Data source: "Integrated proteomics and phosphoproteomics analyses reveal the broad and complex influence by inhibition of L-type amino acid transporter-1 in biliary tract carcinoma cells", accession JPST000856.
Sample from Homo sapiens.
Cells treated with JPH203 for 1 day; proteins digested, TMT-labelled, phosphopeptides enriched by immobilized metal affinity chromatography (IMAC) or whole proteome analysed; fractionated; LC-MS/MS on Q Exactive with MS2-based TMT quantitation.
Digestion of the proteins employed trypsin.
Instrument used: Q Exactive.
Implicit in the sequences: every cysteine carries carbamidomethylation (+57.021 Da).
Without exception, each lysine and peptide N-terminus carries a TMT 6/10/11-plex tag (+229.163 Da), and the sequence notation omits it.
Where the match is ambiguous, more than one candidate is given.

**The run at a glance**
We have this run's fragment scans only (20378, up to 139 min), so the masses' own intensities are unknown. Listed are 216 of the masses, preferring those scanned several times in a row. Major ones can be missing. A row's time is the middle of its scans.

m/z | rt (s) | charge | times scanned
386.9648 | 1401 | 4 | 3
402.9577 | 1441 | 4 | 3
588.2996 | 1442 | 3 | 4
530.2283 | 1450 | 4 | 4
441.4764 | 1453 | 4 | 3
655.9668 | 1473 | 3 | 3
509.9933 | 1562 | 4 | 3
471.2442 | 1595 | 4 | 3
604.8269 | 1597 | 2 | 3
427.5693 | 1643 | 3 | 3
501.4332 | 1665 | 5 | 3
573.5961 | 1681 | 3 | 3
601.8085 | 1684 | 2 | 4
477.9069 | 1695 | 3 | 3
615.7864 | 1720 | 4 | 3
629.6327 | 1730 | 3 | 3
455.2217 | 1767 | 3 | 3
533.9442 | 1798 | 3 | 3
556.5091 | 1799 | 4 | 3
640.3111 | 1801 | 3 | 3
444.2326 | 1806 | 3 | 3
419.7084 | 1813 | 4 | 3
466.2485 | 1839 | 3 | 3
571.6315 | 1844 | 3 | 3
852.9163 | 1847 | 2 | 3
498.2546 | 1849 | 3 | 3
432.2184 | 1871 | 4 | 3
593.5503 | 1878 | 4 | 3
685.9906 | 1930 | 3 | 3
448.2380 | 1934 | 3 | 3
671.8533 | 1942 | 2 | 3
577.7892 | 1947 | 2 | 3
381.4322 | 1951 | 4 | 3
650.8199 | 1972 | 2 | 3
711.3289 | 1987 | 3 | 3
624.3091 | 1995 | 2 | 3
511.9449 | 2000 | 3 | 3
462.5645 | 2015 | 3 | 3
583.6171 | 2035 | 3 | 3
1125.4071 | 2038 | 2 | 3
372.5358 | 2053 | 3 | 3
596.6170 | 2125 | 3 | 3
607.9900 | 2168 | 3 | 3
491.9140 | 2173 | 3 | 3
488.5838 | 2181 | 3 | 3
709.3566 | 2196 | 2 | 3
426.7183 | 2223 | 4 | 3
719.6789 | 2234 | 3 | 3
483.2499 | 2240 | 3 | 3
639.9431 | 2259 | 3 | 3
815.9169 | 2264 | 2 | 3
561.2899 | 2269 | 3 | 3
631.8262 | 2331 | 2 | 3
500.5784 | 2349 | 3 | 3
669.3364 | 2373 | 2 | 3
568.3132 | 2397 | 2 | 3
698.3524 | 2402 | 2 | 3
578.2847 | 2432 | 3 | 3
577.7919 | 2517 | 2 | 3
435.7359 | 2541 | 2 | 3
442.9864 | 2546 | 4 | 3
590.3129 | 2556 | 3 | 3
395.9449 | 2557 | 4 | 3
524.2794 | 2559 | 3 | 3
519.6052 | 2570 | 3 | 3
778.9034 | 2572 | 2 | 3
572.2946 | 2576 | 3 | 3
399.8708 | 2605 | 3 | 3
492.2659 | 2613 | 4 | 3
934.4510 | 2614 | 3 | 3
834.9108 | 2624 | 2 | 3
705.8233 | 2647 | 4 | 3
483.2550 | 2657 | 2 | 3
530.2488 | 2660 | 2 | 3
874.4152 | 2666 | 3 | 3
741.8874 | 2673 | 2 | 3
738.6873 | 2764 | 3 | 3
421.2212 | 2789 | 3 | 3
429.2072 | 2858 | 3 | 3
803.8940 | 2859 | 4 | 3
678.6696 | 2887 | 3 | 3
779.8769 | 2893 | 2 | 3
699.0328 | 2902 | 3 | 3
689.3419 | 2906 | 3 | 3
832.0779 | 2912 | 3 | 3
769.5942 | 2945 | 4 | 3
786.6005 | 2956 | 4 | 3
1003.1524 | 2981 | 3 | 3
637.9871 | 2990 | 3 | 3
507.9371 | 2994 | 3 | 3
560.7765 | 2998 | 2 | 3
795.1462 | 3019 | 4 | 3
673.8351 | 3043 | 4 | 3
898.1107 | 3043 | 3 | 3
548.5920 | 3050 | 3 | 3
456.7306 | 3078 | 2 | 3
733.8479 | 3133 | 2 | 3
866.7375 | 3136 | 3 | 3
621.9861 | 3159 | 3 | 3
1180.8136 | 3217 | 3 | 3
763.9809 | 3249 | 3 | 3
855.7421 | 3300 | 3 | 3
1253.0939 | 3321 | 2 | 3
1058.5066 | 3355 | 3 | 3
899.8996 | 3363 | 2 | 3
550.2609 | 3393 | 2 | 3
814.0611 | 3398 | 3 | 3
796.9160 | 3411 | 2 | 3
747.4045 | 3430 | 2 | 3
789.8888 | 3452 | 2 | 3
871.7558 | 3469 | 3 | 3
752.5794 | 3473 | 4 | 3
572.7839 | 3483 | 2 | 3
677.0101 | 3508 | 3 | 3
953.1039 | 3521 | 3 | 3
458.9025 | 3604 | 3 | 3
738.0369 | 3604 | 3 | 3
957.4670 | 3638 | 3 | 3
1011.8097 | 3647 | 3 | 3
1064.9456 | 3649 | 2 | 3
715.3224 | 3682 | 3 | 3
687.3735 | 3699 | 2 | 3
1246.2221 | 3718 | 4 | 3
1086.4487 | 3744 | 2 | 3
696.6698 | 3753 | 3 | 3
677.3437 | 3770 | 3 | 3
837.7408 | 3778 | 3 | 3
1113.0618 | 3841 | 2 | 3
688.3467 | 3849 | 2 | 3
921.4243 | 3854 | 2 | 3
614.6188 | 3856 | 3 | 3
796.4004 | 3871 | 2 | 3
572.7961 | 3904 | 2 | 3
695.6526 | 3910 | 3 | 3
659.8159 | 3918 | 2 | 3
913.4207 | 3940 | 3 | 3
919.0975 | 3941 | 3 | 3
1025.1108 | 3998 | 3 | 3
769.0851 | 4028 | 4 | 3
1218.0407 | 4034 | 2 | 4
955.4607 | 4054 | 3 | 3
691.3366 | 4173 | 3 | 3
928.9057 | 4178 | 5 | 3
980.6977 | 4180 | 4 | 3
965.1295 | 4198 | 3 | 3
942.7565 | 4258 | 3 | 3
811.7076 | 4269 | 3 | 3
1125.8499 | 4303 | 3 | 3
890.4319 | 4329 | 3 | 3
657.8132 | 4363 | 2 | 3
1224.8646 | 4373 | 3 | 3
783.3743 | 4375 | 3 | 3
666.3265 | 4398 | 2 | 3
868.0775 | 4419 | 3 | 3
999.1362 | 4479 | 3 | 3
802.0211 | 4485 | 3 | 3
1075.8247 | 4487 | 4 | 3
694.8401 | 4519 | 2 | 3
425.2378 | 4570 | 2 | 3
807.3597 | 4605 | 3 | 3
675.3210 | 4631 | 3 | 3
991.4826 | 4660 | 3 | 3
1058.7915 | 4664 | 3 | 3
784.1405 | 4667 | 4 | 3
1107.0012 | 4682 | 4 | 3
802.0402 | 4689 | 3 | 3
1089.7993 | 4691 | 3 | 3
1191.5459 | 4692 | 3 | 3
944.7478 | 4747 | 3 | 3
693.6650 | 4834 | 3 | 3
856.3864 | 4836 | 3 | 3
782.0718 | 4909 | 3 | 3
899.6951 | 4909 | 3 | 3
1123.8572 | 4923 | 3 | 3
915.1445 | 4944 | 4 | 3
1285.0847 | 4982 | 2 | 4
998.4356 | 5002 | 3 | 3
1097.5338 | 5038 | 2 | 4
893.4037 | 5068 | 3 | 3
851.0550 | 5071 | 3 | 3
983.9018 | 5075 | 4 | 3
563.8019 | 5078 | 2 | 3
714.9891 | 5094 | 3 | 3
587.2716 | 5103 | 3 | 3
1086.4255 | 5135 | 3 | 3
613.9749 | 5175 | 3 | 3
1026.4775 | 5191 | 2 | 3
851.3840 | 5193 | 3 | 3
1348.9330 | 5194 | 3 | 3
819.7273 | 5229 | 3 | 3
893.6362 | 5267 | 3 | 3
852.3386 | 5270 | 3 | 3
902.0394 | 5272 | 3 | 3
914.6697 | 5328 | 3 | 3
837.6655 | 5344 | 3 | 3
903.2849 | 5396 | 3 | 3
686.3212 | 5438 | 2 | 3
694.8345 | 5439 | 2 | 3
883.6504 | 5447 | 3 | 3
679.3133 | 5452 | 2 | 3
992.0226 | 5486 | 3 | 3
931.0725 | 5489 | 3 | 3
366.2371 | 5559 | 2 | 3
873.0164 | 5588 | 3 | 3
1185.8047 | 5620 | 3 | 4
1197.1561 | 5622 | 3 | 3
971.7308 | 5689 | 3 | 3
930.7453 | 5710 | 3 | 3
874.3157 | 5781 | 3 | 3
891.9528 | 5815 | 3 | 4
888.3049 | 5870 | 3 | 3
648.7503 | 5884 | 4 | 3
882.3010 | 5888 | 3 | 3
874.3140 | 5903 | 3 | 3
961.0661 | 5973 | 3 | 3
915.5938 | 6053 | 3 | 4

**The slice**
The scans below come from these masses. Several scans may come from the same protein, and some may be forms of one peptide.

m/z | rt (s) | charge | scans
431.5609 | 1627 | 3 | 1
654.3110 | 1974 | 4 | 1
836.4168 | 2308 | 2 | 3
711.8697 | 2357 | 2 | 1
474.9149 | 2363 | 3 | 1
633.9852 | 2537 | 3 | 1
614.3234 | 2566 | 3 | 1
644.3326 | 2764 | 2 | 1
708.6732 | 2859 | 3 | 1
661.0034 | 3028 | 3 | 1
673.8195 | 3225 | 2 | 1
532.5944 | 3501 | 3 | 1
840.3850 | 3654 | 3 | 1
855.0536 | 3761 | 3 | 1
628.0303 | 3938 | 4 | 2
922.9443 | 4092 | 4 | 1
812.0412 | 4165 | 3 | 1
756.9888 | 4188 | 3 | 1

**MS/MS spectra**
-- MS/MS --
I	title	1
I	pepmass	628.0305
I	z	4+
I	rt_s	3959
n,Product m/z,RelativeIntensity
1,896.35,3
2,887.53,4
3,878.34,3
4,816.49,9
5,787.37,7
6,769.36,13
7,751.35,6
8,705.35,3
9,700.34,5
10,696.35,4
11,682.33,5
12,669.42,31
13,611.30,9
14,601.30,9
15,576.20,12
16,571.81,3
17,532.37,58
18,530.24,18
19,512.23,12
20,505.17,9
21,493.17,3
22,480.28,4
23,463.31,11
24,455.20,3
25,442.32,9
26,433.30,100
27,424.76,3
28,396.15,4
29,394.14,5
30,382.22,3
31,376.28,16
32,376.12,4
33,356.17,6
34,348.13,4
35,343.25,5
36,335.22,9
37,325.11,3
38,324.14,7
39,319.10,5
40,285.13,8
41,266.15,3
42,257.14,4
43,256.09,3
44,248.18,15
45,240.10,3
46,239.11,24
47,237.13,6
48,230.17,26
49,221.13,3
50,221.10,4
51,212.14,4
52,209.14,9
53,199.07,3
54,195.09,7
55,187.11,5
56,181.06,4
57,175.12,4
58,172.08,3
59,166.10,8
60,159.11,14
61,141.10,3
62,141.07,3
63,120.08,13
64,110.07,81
Fragment ions: -
Best hit: unknown

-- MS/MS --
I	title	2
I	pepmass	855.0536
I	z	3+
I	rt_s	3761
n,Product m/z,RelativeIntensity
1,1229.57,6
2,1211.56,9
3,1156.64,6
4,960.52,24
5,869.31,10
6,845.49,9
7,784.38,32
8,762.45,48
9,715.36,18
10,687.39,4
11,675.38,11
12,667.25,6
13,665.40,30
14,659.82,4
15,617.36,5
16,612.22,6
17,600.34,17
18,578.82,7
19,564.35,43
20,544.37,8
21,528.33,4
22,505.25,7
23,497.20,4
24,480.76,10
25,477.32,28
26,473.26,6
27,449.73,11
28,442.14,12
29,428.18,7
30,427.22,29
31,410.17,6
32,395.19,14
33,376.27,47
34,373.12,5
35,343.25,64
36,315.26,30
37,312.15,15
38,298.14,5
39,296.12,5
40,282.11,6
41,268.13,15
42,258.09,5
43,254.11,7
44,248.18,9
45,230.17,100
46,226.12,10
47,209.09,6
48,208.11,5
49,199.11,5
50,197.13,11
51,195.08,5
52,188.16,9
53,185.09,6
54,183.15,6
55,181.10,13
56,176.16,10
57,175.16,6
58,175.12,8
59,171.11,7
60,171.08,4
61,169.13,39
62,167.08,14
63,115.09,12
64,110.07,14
Fragment ions:
169.13	internal PV-CO
171.11	internal PT-CO
181.10	internal PT-H2O
197.13	internal PV
199.11	internal PT
226.12	internal PQ
230.17	intact tag
258.09	internal PC
312.15	internal DPV
315.26	a1
343.25	b1
373.12	internal PCD
376.27	y1
428.18	internal PQSD
477.32	y2
480.76	y7-H3PO4++
564.35	y3
578.82	y9-H3PO4++
600.34	b3
665.40	y4
715.36	b4
762.45	y5
784.38	b5-H3PO4
845.49	y6-H3PO4
960.52	y7-H3PO4
1156.64	y9-H3PO4
1211.56	b9-H3PO4
Best hit: IPCDS(ph)PQSDPVDT(ph)PTSTK
Reliability: 98%
Close rivals: n/a
Source protein: Proliferation marker protein Ki-67 (MKI67, P46013)

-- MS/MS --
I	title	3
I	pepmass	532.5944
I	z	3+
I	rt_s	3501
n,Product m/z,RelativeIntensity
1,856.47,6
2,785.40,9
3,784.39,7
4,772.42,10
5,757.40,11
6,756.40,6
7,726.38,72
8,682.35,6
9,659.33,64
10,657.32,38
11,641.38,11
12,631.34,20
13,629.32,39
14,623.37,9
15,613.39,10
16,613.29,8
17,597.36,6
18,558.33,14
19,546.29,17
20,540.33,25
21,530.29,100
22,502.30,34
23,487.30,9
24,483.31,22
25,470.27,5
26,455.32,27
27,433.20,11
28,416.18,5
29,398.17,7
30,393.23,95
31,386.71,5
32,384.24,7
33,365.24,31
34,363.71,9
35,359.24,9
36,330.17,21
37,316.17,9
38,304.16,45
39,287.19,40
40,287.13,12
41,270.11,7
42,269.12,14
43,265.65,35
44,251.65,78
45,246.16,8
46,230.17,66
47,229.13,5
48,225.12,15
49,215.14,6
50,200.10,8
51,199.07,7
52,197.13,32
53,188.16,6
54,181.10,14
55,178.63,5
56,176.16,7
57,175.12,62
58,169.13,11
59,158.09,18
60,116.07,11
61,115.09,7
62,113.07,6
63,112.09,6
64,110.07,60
Fragment ions:
110.07	imm. H
112.09	imm. R-NH3
158.09	y1-NH3
175.12	y1
230.17	intact tag
265.65	b2++
287.13	y2-NH3
304.16	y2
330.17	b3++
365.24	a1
386.71	b4++
393.23	b1
416.18	y3-NH3
433.20	y3
502.30	a2
530.29	b2
546.29	y4
629.32	y5-H3PO4
631.34	a3
659.33	b3
726.38	y6-H3PO4
772.42	b4
Best hit: YHELPT(ph)LEER
Reliability: 99%
Close rivals: n/a
Source protein: Nectin-2 (NECTIN2, Q92692)

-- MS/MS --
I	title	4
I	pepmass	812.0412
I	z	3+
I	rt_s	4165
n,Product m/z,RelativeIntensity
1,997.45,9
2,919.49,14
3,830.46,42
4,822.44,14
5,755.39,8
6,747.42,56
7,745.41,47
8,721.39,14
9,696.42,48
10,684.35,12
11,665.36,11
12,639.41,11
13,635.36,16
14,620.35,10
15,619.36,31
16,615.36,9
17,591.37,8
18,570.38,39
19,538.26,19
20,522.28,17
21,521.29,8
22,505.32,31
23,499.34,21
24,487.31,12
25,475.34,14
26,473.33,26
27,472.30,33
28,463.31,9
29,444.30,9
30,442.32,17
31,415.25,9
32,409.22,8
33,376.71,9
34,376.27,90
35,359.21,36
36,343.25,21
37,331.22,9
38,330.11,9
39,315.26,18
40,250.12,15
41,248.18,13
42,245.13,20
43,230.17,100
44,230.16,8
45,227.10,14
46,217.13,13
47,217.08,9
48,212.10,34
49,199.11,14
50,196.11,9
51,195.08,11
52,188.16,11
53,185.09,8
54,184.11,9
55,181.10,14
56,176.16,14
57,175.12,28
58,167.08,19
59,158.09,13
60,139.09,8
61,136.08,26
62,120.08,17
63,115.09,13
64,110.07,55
Fragment ions:
120.08	imm. F
230.17	intact tag
331.22	a1
359.21	b1
376.27	y1
444.30	a2
472.30	b2
487.31	y2-H2O
505.32	y2
591.37	a3
619.36	b3
620.35	y3
721.39	y4
747.42	b4
822.44	y5
830.46	b5-H3PO4
919.49	y6
Best hit: ELFQT(ph)PCTDNPTTDEK
Reliability: 85%
Close rivals: n/a
Source protein: Proliferation marker protein Ki-67 (MKI67, P46013)

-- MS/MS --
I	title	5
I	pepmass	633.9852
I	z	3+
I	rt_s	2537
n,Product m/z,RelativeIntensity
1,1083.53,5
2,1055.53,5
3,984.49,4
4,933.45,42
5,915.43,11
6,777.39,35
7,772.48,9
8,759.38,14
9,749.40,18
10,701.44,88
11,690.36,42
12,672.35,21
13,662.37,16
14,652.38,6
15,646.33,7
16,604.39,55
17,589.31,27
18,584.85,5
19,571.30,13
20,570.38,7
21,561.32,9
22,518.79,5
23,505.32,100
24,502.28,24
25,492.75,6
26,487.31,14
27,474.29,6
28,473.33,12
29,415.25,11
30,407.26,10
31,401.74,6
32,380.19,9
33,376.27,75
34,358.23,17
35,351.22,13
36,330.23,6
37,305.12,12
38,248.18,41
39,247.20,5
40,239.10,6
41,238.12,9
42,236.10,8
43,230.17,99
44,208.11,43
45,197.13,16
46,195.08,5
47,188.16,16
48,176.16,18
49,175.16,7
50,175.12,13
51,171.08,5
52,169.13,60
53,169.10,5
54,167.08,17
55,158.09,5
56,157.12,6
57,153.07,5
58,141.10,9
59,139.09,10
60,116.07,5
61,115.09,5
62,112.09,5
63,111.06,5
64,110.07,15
Fragment ions:
141.10	internal PA-CO
169.10	internal PA
169.13	internal PV-CO
197.13	internal PV
230.17	intact tag
330.23	a1
351.22	y4++
358.23	b1
376.27	y1
415.25	b2
474.29	a3
487.31	y2-H2O
502.28	b3
505.32	y2
561.32	a4
571.30	b4-H2O
589.31	b4
604.39	y3
662.37	a5
672.35	b5-H2O
690.36	b5
701.44	y4
749.40	a6
759.38	b6-H2O
772.48	y5
777.39	b6
933.45	b8-H3PO4
Best hit: QGSSTSSS(ph)PAPVEK
Reliability: 80%
Close rivals: QGSSTSS(ph)SPAPVEK (15%)
Localization is not certain.
Source protein: Protein MON2 homolog (MON2, Q7Z3U7)

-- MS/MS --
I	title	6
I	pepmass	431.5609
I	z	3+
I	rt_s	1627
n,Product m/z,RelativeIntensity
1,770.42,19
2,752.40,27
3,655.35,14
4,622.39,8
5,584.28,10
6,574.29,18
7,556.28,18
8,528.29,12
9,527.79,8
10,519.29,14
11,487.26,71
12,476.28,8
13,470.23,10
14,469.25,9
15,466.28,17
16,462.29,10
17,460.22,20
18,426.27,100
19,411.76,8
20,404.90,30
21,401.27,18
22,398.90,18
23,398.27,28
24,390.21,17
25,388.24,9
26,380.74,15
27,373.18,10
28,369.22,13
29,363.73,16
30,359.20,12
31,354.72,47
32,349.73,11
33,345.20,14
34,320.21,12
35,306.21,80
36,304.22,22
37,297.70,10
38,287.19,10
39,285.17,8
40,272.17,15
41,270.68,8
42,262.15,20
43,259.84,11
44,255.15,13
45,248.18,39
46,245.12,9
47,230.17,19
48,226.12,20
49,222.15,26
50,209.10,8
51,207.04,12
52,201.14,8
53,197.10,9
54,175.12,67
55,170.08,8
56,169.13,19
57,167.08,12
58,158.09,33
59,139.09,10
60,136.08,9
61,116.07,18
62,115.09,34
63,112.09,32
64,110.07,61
Fragment ions:
112.09	imm. R-NH3
158.09	y1-NH3
175.12	y1
222.15	b2++
226.12	internal PQ
230.17	intact tag
245.12	y2-NH3
262.15	y2
270.68	b3++
287.19	b1
320.21	b4++
354.72	b5-H3PO4++
373.18	y3-NH3
390.21	y3
398.90	parent-H3PO4+++
426.27	b2-NH3
469.25	y4-H2O
470.23	y4-NH3
487.26	y4
556.28	y5-H3PO4
622.39	b4-NH3
655.35	y6-H3PO4
752.40	y7-H3PO4
Best hit: GRPVS(ph)PQSR
Reliability: 99%
Close rivals: n/a
Source protein: Protein TANC1 (TANC1, Q9C0D5)

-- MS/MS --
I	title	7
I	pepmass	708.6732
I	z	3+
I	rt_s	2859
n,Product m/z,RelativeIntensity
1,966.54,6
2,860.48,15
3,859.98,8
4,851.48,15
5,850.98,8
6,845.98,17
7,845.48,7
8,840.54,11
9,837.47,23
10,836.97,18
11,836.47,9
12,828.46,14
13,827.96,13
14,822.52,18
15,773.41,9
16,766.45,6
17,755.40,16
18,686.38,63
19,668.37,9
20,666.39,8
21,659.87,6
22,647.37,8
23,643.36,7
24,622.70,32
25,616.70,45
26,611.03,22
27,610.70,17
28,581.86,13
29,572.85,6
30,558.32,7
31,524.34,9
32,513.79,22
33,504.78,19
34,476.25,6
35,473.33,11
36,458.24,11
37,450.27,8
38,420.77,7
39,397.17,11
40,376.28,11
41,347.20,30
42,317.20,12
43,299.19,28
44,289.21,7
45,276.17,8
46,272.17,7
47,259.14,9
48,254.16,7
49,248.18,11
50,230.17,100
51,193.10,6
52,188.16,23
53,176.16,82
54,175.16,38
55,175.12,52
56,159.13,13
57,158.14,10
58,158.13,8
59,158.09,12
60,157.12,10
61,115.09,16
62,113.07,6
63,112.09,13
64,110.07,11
Fragment ions:
112.09	imm. R-NH3
158.09	y1-NH3
175.12	y1
230.17	intact tag
259.14	y2-NH3
276.17	y2
347.20	y3
397.17	b1
458.24	y4-H2O
476.25	y4
504.78	y9-H3PO4++
668.37	y6-H2O
686.38	y6
755.40	y7-H3PO4
851.48	b3
Best hit: S(ph)PKS(ph)PRS(ph)PLEATR
Reliability: 95%
Close rivals: n/a
Source protein: Zinc finger protein 592 (ZNF592, Q92610)

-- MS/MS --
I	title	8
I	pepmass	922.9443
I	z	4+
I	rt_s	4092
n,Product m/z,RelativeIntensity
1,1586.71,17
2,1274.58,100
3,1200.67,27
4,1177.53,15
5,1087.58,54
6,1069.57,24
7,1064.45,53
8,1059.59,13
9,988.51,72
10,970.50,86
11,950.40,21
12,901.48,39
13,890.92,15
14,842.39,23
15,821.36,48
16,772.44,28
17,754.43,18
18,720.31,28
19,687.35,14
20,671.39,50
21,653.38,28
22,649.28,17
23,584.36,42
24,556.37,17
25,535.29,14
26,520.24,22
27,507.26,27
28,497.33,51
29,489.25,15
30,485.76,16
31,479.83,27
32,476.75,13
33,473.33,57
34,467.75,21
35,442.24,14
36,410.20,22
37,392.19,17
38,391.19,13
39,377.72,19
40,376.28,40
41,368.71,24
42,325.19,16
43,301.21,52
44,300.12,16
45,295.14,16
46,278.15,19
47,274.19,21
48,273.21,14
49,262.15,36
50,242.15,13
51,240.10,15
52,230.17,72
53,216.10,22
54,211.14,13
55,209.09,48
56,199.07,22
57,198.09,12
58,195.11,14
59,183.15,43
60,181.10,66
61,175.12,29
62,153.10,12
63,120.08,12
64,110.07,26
Fragment ions:
175.12	y1
183.15	internal PL-CO
195.11	internal PP
198.09	internal QS-H2O
211.14	internal PL
216.10	internal QS
230.17	intact tag
242.15	internal IQ
262.15	y2
273.21	a1
301.21	b1
325.19	internal PLN
391.19	y3
410.20	internal PPSQ
497.33	b3
507.26	internal PPPSQ
520.24	y4
556.37	a4
584.36	b4
649.28	y5
653.38	b5-H2O
671.39	b5
720.31	y6
754.43	b6-H2O
772.44	b6
821.36	y7
842.39	y15++
890.92	y16++
901.48	b7
950.40	y8
970.50	b8-H2O
988.51	b8
1059.59	a9
1064.45	y9
1069.57	b9-H2O
1087.58	b9
1177.53	y10
1200.67	b10
1274.58	y11
1586.71	y14
Best hit: APVSSTESVIQSNT(ph)PTPPPSQPLNETAEEESR
Reliability: 45%
Close rivals: APVSSTESVIQSNTPT(ph)PPPSQPLNETAEEESR (30%); APVSSTESVIQS(ph)NTPTPPPSQPLNETAEEESR (20%)
Localization is not certain.
Source protein: Echinoderm microtubule-associated protein-like 4 (EML4, Q9HC35)

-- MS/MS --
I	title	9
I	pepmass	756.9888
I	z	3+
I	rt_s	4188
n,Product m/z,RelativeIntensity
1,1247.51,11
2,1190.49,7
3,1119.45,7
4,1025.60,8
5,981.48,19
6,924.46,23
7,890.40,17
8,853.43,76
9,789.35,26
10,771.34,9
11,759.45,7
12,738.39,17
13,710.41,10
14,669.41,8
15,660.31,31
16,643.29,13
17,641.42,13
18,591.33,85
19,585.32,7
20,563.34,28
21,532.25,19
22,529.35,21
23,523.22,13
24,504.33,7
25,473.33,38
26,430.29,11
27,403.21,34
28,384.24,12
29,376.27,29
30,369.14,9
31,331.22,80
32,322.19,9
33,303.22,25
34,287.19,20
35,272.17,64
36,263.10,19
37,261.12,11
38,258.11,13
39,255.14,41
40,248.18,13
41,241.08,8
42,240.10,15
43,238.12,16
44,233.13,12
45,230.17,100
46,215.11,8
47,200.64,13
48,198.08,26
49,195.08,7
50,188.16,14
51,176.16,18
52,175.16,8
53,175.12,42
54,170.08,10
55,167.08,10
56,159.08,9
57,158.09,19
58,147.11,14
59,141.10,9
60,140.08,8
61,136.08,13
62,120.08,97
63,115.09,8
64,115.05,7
Fragment ions:
120.08	imm. F
136.08	imm. Y
158.09	y1-NH3
175.12	y1
230.17	intact tag
233.13	internal PY-CO
240.10	internal EQ-H2O
255.14	y2-NH3
258.11	internal EQ
261.12	internal PY
263.10	internal FD
272.17	y2
303.22	a1
331.22	b1
403.21	y3
523.22	internal PYFD
532.25	y4
563.34	a3
591.33	b3
643.29	y5-NH3
660.31	y5
710.41	a4
738.39	b4
771.34	y6-H2O
789.35	y6
853.43	b5
890.40	y7
924.46	b6
981.48	b7
1119.45	y9-H3PO4
1190.49	y10-H3PO4
1247.51	y11-H3PO4
Best hit: TPYFDAGAS(ph)CTEQEMPR
Reliability: 95%
Close rivals: n/a
Source protein: Nectin-2 (NECTIN2, Q92692)

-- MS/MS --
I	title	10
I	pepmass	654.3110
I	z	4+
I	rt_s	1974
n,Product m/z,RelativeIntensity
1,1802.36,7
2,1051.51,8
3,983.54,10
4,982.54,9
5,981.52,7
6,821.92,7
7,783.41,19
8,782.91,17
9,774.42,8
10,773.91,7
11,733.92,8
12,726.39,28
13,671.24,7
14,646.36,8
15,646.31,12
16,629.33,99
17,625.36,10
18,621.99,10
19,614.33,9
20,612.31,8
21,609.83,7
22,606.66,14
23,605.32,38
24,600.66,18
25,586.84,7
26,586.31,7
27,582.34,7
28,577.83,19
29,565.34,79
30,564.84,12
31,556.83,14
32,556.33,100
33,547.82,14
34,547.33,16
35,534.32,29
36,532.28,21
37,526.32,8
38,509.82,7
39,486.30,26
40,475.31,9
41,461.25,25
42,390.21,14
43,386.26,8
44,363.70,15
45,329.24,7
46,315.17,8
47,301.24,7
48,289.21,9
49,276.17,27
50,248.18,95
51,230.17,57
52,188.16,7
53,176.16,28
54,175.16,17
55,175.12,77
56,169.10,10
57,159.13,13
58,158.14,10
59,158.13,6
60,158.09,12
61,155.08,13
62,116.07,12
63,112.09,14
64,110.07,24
Fragment ions:
110.07	imm. H
112.09	imm. R-NH3
158.09	y1-NH3
175.12	y1
230.17	intact tag
315.17	y7++
363.70	y8++
390.21	y4
461.25	y5
475.31	b4-H3PO4++
532.28	y6
612.31	y7-NH3
629.33	y7
726.39	y8
783.41	y9
Best hit: KRHS(ph)S(ph)TGDSADAGPPAAGSAR
Reliability: 35%
Close rivals: KRHS(ph)STGDS(ph)ADAGPPAAGSAR (25%); KRHS(ph)ST(ph)GDSADAGPPAAGSAR (25%)
Localization is not certain.
Source protein: Capping protein-inhibiting regulator of actin dynamics (CRACD, Q6ZU35)

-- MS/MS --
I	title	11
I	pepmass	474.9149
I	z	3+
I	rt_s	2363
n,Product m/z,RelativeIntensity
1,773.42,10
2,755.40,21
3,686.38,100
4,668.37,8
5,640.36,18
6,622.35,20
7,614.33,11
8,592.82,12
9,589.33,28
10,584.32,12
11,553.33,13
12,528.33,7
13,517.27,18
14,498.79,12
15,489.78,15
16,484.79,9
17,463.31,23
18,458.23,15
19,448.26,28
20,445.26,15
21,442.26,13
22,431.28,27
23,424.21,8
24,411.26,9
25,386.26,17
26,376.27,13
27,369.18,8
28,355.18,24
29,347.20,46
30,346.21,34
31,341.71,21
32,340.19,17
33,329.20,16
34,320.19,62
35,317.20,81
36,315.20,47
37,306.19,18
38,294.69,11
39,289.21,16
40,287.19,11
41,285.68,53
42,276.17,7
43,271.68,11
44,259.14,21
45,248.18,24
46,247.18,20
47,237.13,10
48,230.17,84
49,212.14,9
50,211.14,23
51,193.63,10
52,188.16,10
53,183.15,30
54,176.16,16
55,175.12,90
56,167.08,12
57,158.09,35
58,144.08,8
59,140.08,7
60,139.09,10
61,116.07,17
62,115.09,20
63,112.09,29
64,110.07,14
Compared with scan 7, this peptide measures about 701.27 Da lighter. Shared peaks include that scan's y1, y2, y3 and y6.
Fragment ions:
112.09	imm. R-NH3
158.09	y1-NH3
175.12	y1
183.15	internal PL-CO
211.14	internal PL
230.17	intact tag
259.14	y2-NH3
276.17	y2
285.68	b3++
289.21	a1
317.20	b1
320.19	b4-H3PO4++
340.19	internal PLE
347.20	y3
369.18	b4++
386.26	a2
442.26	parent-H3PO4+++
458.23	y4-H2O
489.78	b7-H3PO4++
553.33	b3-NH3
589.33	y5
668.37	y6-H2O
686.38	y6
755.40	y7-H3PO4
Best hit: SPRS(ph)PLEATR
Reliability: 99%
Close rivals: n/a
Source protein: Zinc finger protein 592 (ZNF592, Q92610)

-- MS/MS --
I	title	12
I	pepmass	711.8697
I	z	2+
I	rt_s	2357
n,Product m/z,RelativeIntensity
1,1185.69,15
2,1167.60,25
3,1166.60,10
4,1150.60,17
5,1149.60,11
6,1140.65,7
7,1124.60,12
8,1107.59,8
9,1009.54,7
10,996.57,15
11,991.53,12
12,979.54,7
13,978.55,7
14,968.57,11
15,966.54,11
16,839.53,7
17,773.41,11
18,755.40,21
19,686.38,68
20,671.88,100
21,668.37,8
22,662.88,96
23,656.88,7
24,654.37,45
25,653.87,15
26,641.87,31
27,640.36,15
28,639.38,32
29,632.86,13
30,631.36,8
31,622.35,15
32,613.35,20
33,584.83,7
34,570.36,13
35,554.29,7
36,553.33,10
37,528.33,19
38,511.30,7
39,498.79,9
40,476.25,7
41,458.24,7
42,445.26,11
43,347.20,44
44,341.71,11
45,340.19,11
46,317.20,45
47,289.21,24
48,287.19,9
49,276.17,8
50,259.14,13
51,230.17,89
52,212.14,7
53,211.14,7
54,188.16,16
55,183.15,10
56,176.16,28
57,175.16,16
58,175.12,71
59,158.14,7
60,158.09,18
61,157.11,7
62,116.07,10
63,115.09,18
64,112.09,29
Same neutral mass as scan 11, in a different charge state and at about the same time. The peaks in common include that scan's b1, y1, y2, y3 and y6.
Fragment ions:
112.09	imm. R-NH3
157.11	y1-H2O
158.09	y1-NH3
175.12	y1
230.17	intact tag
259.14	y2-NH3
276.17	y2
289.21	a1
317.20	b1
340.19	internal PLE
347.20	y3
458.24	y4-H2O
476.25	y4
553.33	b3-NH3
570.36	b3
639.38	b4-H3PO4
662.88	parent-H3PO4++
668.37	y6-H2O
686.38	y6
755.40	y7-H3PO4
978.55	b7-H3PO4
Best hit: SPRS(ph)PLEATR
Reliability: 99%
Close rivals: n/a
Source protein: Zinc finger protein 592 (ZNF592, Q92610)

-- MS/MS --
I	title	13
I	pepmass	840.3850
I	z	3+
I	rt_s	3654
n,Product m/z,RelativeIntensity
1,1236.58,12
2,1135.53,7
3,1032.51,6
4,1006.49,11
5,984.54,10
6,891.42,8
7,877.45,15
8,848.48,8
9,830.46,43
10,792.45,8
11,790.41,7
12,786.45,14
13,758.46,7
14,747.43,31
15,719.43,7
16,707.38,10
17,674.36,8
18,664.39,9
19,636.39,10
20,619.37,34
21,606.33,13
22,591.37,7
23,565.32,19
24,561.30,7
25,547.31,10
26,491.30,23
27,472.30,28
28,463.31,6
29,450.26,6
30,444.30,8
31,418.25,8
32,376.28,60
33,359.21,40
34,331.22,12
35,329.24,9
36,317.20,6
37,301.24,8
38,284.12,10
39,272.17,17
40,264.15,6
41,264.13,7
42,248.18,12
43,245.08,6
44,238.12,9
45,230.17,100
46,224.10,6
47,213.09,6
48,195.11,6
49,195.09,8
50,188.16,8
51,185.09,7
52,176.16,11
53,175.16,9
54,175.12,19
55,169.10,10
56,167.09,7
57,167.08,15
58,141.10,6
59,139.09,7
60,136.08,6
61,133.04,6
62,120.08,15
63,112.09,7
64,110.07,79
Fragment ions:
110.07	imm. H
120.08	imm. F
167.09	internal GH-CO
195.09	internal GH
230.17	intact tag
331.22	a1
359.21	b1
376.28	y1
444.30	a2
472.30	b2
491.30	y2
561.30	b8-H3PO4++
591.37	a3
606.33	y3
619.37	b3
707.38	y4
719.43	a4
747.43	b4
790.41	y5-CH4SO
830.46	b5-H3PO4
877.45	y6-CH4SO
984.54	b7-H3PO4
1006.49	y7-CH4SO
1135.53	y8-CH4SO
1236.58	y9-CH4SO
Best hit: ELFQT(ph)PGHTEESM(ox)TDDK
Reliability: 75%
Close rivals: ELFQTPGHT(ph)EESM(ox)TDDK (15%); ELFQTPGHTEES(ph)M(ox)TDDK (10%)
Localization is not certain.
Source protein: Proliferation marker protein Ki-67 (MKI67, P46013)

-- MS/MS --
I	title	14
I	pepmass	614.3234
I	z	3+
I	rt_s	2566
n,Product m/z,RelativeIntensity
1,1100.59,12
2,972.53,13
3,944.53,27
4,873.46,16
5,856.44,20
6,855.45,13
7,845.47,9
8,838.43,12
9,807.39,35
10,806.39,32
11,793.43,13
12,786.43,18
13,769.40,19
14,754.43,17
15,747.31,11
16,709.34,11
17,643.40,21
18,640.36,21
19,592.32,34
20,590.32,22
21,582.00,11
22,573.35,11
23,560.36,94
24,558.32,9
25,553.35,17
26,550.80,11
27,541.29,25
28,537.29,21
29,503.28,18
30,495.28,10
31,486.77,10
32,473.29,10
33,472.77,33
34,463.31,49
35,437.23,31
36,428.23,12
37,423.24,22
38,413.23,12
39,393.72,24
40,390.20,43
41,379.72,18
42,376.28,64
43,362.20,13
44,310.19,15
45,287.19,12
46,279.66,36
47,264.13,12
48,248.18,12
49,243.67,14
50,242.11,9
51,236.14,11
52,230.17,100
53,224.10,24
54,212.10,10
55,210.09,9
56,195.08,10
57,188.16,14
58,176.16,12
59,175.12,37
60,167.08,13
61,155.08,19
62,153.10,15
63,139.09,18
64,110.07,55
Fragment ions:
230.17	intact tag
279.66	b3++
287.19	b1
376.28	y1
393.72	b5++
428.23	b6-H2O++
437.23	b6++
463.31	y2
486.77	b7++
541.29	b3-NH3
550.80	b8++
558.32	b3
560.36	y3
592.32	b9-H3PO4++
640.36	b4-NH3
643.40	y4-H3PO4
769.40	b5-NH3
786.43	b5
845.47	a6
855.45	b6-H2O
856.44	b6-NH3
873.46	b6
944.53	a7
972.53	b7
1100.59	b8
Best hit: GRDVESVQT(ph)PSK
Reliability: 99%
Close rivals: n/a
Source protein: Proliferation marker protein Ki-67 (MKI67, P46013)

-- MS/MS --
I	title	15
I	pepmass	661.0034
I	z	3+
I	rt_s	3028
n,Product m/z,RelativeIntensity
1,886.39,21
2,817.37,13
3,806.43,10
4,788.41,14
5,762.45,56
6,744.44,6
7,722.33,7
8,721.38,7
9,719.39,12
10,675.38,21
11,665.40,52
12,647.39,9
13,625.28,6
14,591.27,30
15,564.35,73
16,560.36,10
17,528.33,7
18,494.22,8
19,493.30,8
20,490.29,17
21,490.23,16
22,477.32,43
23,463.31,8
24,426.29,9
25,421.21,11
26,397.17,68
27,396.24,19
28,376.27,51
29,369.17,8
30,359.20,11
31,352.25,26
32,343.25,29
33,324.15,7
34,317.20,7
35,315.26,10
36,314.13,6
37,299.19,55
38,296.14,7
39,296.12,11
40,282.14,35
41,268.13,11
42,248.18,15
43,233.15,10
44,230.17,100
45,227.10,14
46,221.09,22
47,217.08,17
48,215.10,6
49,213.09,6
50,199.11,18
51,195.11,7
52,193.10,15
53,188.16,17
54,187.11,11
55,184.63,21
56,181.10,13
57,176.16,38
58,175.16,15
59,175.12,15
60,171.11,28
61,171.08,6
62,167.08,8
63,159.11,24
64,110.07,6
Fragment ions:
230.17	intact tag
296.12	internal PES-H2O
314.13	internal PES
324.15	internal PPE
369.17	a1
376.27	y1
396.24	b2-H3PO4
397.17	b1
421.21	internal PPPE
477.32	y2
493.30	b3-H3PO4
494.22	b2
564.35	y3
591.27	b3
625.28	internal PPESVD
647.39	y4-H2O
665.40	y4
719.39	b5-H3PO4
744.44	y5-H2O
762.45	y5
806.43	b6-H3PO4
817.37	b5
886.39	b6-H2O
Best hit: S(ph)PPPESVDTPTSTK
Reliability: 99%
Close rivals: n/a
Source protein: Proliferation marker protein Ki-67 (MKI67, P46013)

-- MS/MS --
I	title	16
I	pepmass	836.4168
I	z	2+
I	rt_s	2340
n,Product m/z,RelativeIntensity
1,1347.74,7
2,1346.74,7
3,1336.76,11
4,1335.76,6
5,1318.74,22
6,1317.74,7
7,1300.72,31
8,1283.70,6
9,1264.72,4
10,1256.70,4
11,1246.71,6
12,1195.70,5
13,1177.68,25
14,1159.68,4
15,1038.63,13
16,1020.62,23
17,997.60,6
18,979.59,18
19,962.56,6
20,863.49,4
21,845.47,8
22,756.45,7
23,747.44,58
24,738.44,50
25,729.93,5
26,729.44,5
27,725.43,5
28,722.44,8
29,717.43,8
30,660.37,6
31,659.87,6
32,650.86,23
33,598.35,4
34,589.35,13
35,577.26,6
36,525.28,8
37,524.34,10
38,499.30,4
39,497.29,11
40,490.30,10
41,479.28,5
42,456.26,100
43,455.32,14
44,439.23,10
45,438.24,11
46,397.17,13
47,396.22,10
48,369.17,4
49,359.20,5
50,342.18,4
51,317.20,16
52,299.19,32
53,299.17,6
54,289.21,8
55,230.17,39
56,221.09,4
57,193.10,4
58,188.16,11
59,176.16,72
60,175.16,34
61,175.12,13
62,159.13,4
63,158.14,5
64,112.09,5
Fragment ions:
112.09	imm. R-NH3
175.12	y1
230.17	intact tag
342.18	y3-NH3
359.20	y3
369.17	a1
397.17	b1
438.24	y4-H2O
439.23	y4-NH3
456.26	y4
490.30	y7-H3PO4++
497.29	b3-H3PO4
525.28	y5-H3PO4
577.26	b3-H2O
589.35	y9-H3PO4++
979.59	y7-H3PO4
1177.68	y9-H3PO4
Best hit: S(ph)PTPKS(ph)PPSR
Reliability: 95%
Close rivals: n/a
Source protein: Alpha-parvin (PARVA, Q9NVD7)

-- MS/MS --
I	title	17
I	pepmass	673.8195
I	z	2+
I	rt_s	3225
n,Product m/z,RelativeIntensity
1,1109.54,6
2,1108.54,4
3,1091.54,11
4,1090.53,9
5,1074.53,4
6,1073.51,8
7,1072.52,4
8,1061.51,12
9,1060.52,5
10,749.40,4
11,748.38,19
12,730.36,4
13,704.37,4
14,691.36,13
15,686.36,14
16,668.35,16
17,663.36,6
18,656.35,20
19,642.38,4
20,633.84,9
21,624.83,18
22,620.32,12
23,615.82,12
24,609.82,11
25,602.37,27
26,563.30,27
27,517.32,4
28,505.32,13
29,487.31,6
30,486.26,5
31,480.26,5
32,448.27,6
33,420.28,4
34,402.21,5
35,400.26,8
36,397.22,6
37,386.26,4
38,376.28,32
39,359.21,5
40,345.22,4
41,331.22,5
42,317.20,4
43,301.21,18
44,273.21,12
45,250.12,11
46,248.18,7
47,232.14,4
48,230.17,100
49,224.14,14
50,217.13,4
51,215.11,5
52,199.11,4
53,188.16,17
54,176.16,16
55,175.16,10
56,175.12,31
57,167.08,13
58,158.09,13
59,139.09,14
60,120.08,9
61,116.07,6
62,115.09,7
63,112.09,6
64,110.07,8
Fragment ions:
112.09	imm. R-NH3
120.08	imm. F
158.09	y1-NH3
175.12	y1
215.11	y2-NH3
230.17	intact tag
232.14	y2
273.21	a1
301.21	b1
345.22	y3
420.28	a2
448.27	b2
563.30	b3
620.32	b4
624.83	parent-H3PO4++
663.36	a5
686.36	y8-H3PO4
691.36	b5
748.38	b6
Best hit: AFDGAGSS(ph)LGR
Reliability: 65%
Close rivals: AFDGAGS(ph)SLGR (35%)
Localization is not certain.
Source protein: RelA-associated inhibitor (PPP1R13L, Q8WUF5)

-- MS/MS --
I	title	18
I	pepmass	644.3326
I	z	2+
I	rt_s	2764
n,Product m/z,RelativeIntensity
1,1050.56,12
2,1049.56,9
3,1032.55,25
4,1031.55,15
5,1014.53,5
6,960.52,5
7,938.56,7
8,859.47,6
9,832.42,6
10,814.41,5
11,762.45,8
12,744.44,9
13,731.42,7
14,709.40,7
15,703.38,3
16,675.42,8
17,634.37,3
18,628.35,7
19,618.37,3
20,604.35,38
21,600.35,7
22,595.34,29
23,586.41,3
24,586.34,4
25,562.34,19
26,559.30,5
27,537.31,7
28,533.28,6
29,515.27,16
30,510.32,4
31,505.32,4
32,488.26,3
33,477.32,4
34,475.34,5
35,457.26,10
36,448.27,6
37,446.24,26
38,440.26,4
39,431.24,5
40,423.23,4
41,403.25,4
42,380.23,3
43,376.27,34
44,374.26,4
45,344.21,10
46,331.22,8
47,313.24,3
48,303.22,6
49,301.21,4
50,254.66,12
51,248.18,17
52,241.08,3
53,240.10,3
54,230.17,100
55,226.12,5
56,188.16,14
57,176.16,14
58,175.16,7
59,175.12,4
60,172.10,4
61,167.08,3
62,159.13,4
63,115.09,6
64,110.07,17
Fragment ions:
230.17	intact tag
303.22	a1
331.22	b1
376.27	y1
446.24	b2
505.32	y2
515.27	b3-H3PO4
562.34	y3
595.34	parent-H3PO4++
628.35	b4-H3PO4
675.42	y4
744.44	y5-H3PO4
814.41	b6-H3PO4
859.47	y6-H3PO4
Best hit: TDS(ph)IGEK
Reliability: 99%
Close rivals: n/a
Source protein: Protein MON2 homolog (MON2, Q7Z3U7)

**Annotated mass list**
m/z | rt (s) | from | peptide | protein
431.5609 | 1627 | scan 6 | GRPVS(ph)PQSR | TANC1
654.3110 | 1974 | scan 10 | KRHS(ph)S(ph)TGDSADAGPPAAGSAR (site uncertain) | CRACD
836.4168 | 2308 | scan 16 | S(ph)PTPKS(ph)PPSR | PARVA
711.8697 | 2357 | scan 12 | SPRS(ph)PLEATR | ZNF592
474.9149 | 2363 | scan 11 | SPRS(ph)PLEATR | ZNF592
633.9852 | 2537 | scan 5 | QGSSTSSS(ph)PAPVEK (site uncertain) | MON2
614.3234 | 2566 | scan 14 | GRDVESVQT(ph)PSK | MKI67
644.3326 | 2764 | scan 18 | TDS(ph)IGEK | MON2
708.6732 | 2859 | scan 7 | S(ph)PKS(ph)PRS(ph)PLEATR | ZNF592
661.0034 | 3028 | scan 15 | S(ph)PPPESVDTPTSTK | MKI67
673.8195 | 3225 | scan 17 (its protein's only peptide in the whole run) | AFDGAGSS(ph)LGR (site uncertain) | PPP1R13L (rests on one peptide)
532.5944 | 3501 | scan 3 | YHELPT(ph)LEER | NECTIN2
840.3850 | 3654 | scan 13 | ELFQT(ph)PGHTEESM(ox)TDDK (site uncertain) | MKI67
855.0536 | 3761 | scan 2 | IPCDS(ph)PQSDPVDT(ph)PTSTK | MKI67
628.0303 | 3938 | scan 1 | unknown | -
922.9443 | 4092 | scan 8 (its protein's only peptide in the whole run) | APVSSTESVIQSNT(ph)PTPPPSQPLNETAEEESR (site uncertain) | EML4 (rests on one peptide)
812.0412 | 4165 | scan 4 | ELFQT(ph)PCTDNPTTDEK | MKI67
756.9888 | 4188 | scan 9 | TPYFDAGAS(ph)CTEQEMPR | NECTIN2

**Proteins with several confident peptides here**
- Scans 2, 4, 13, 14 and 15: 5 peptides of Proliferation marker protein Ki-67 (MKI67, P46013). These scans cover residues 320-331, 1131-1144, 1249-1266, 1837-1852 and 1959-1975 of its 3256 residues.
- Scans 3 and 9: 2 peptides of Nectin-2 (NECTIN2, Q92692). These scans cover residues 437-463 of its 538 residues.
- Scans 5 and 18: 2 peptides of Protein MON2 homolog (MON2, Q7Z3U7). These scans cover residues 291-304 and 1212-1218 of its 1717 residues.
- Scans 7, 11 and 12: 2 peptides of Zinc finger protein 592 (ZNF592, Q92610). These scans cover residues 328-340 of its 1267 residues.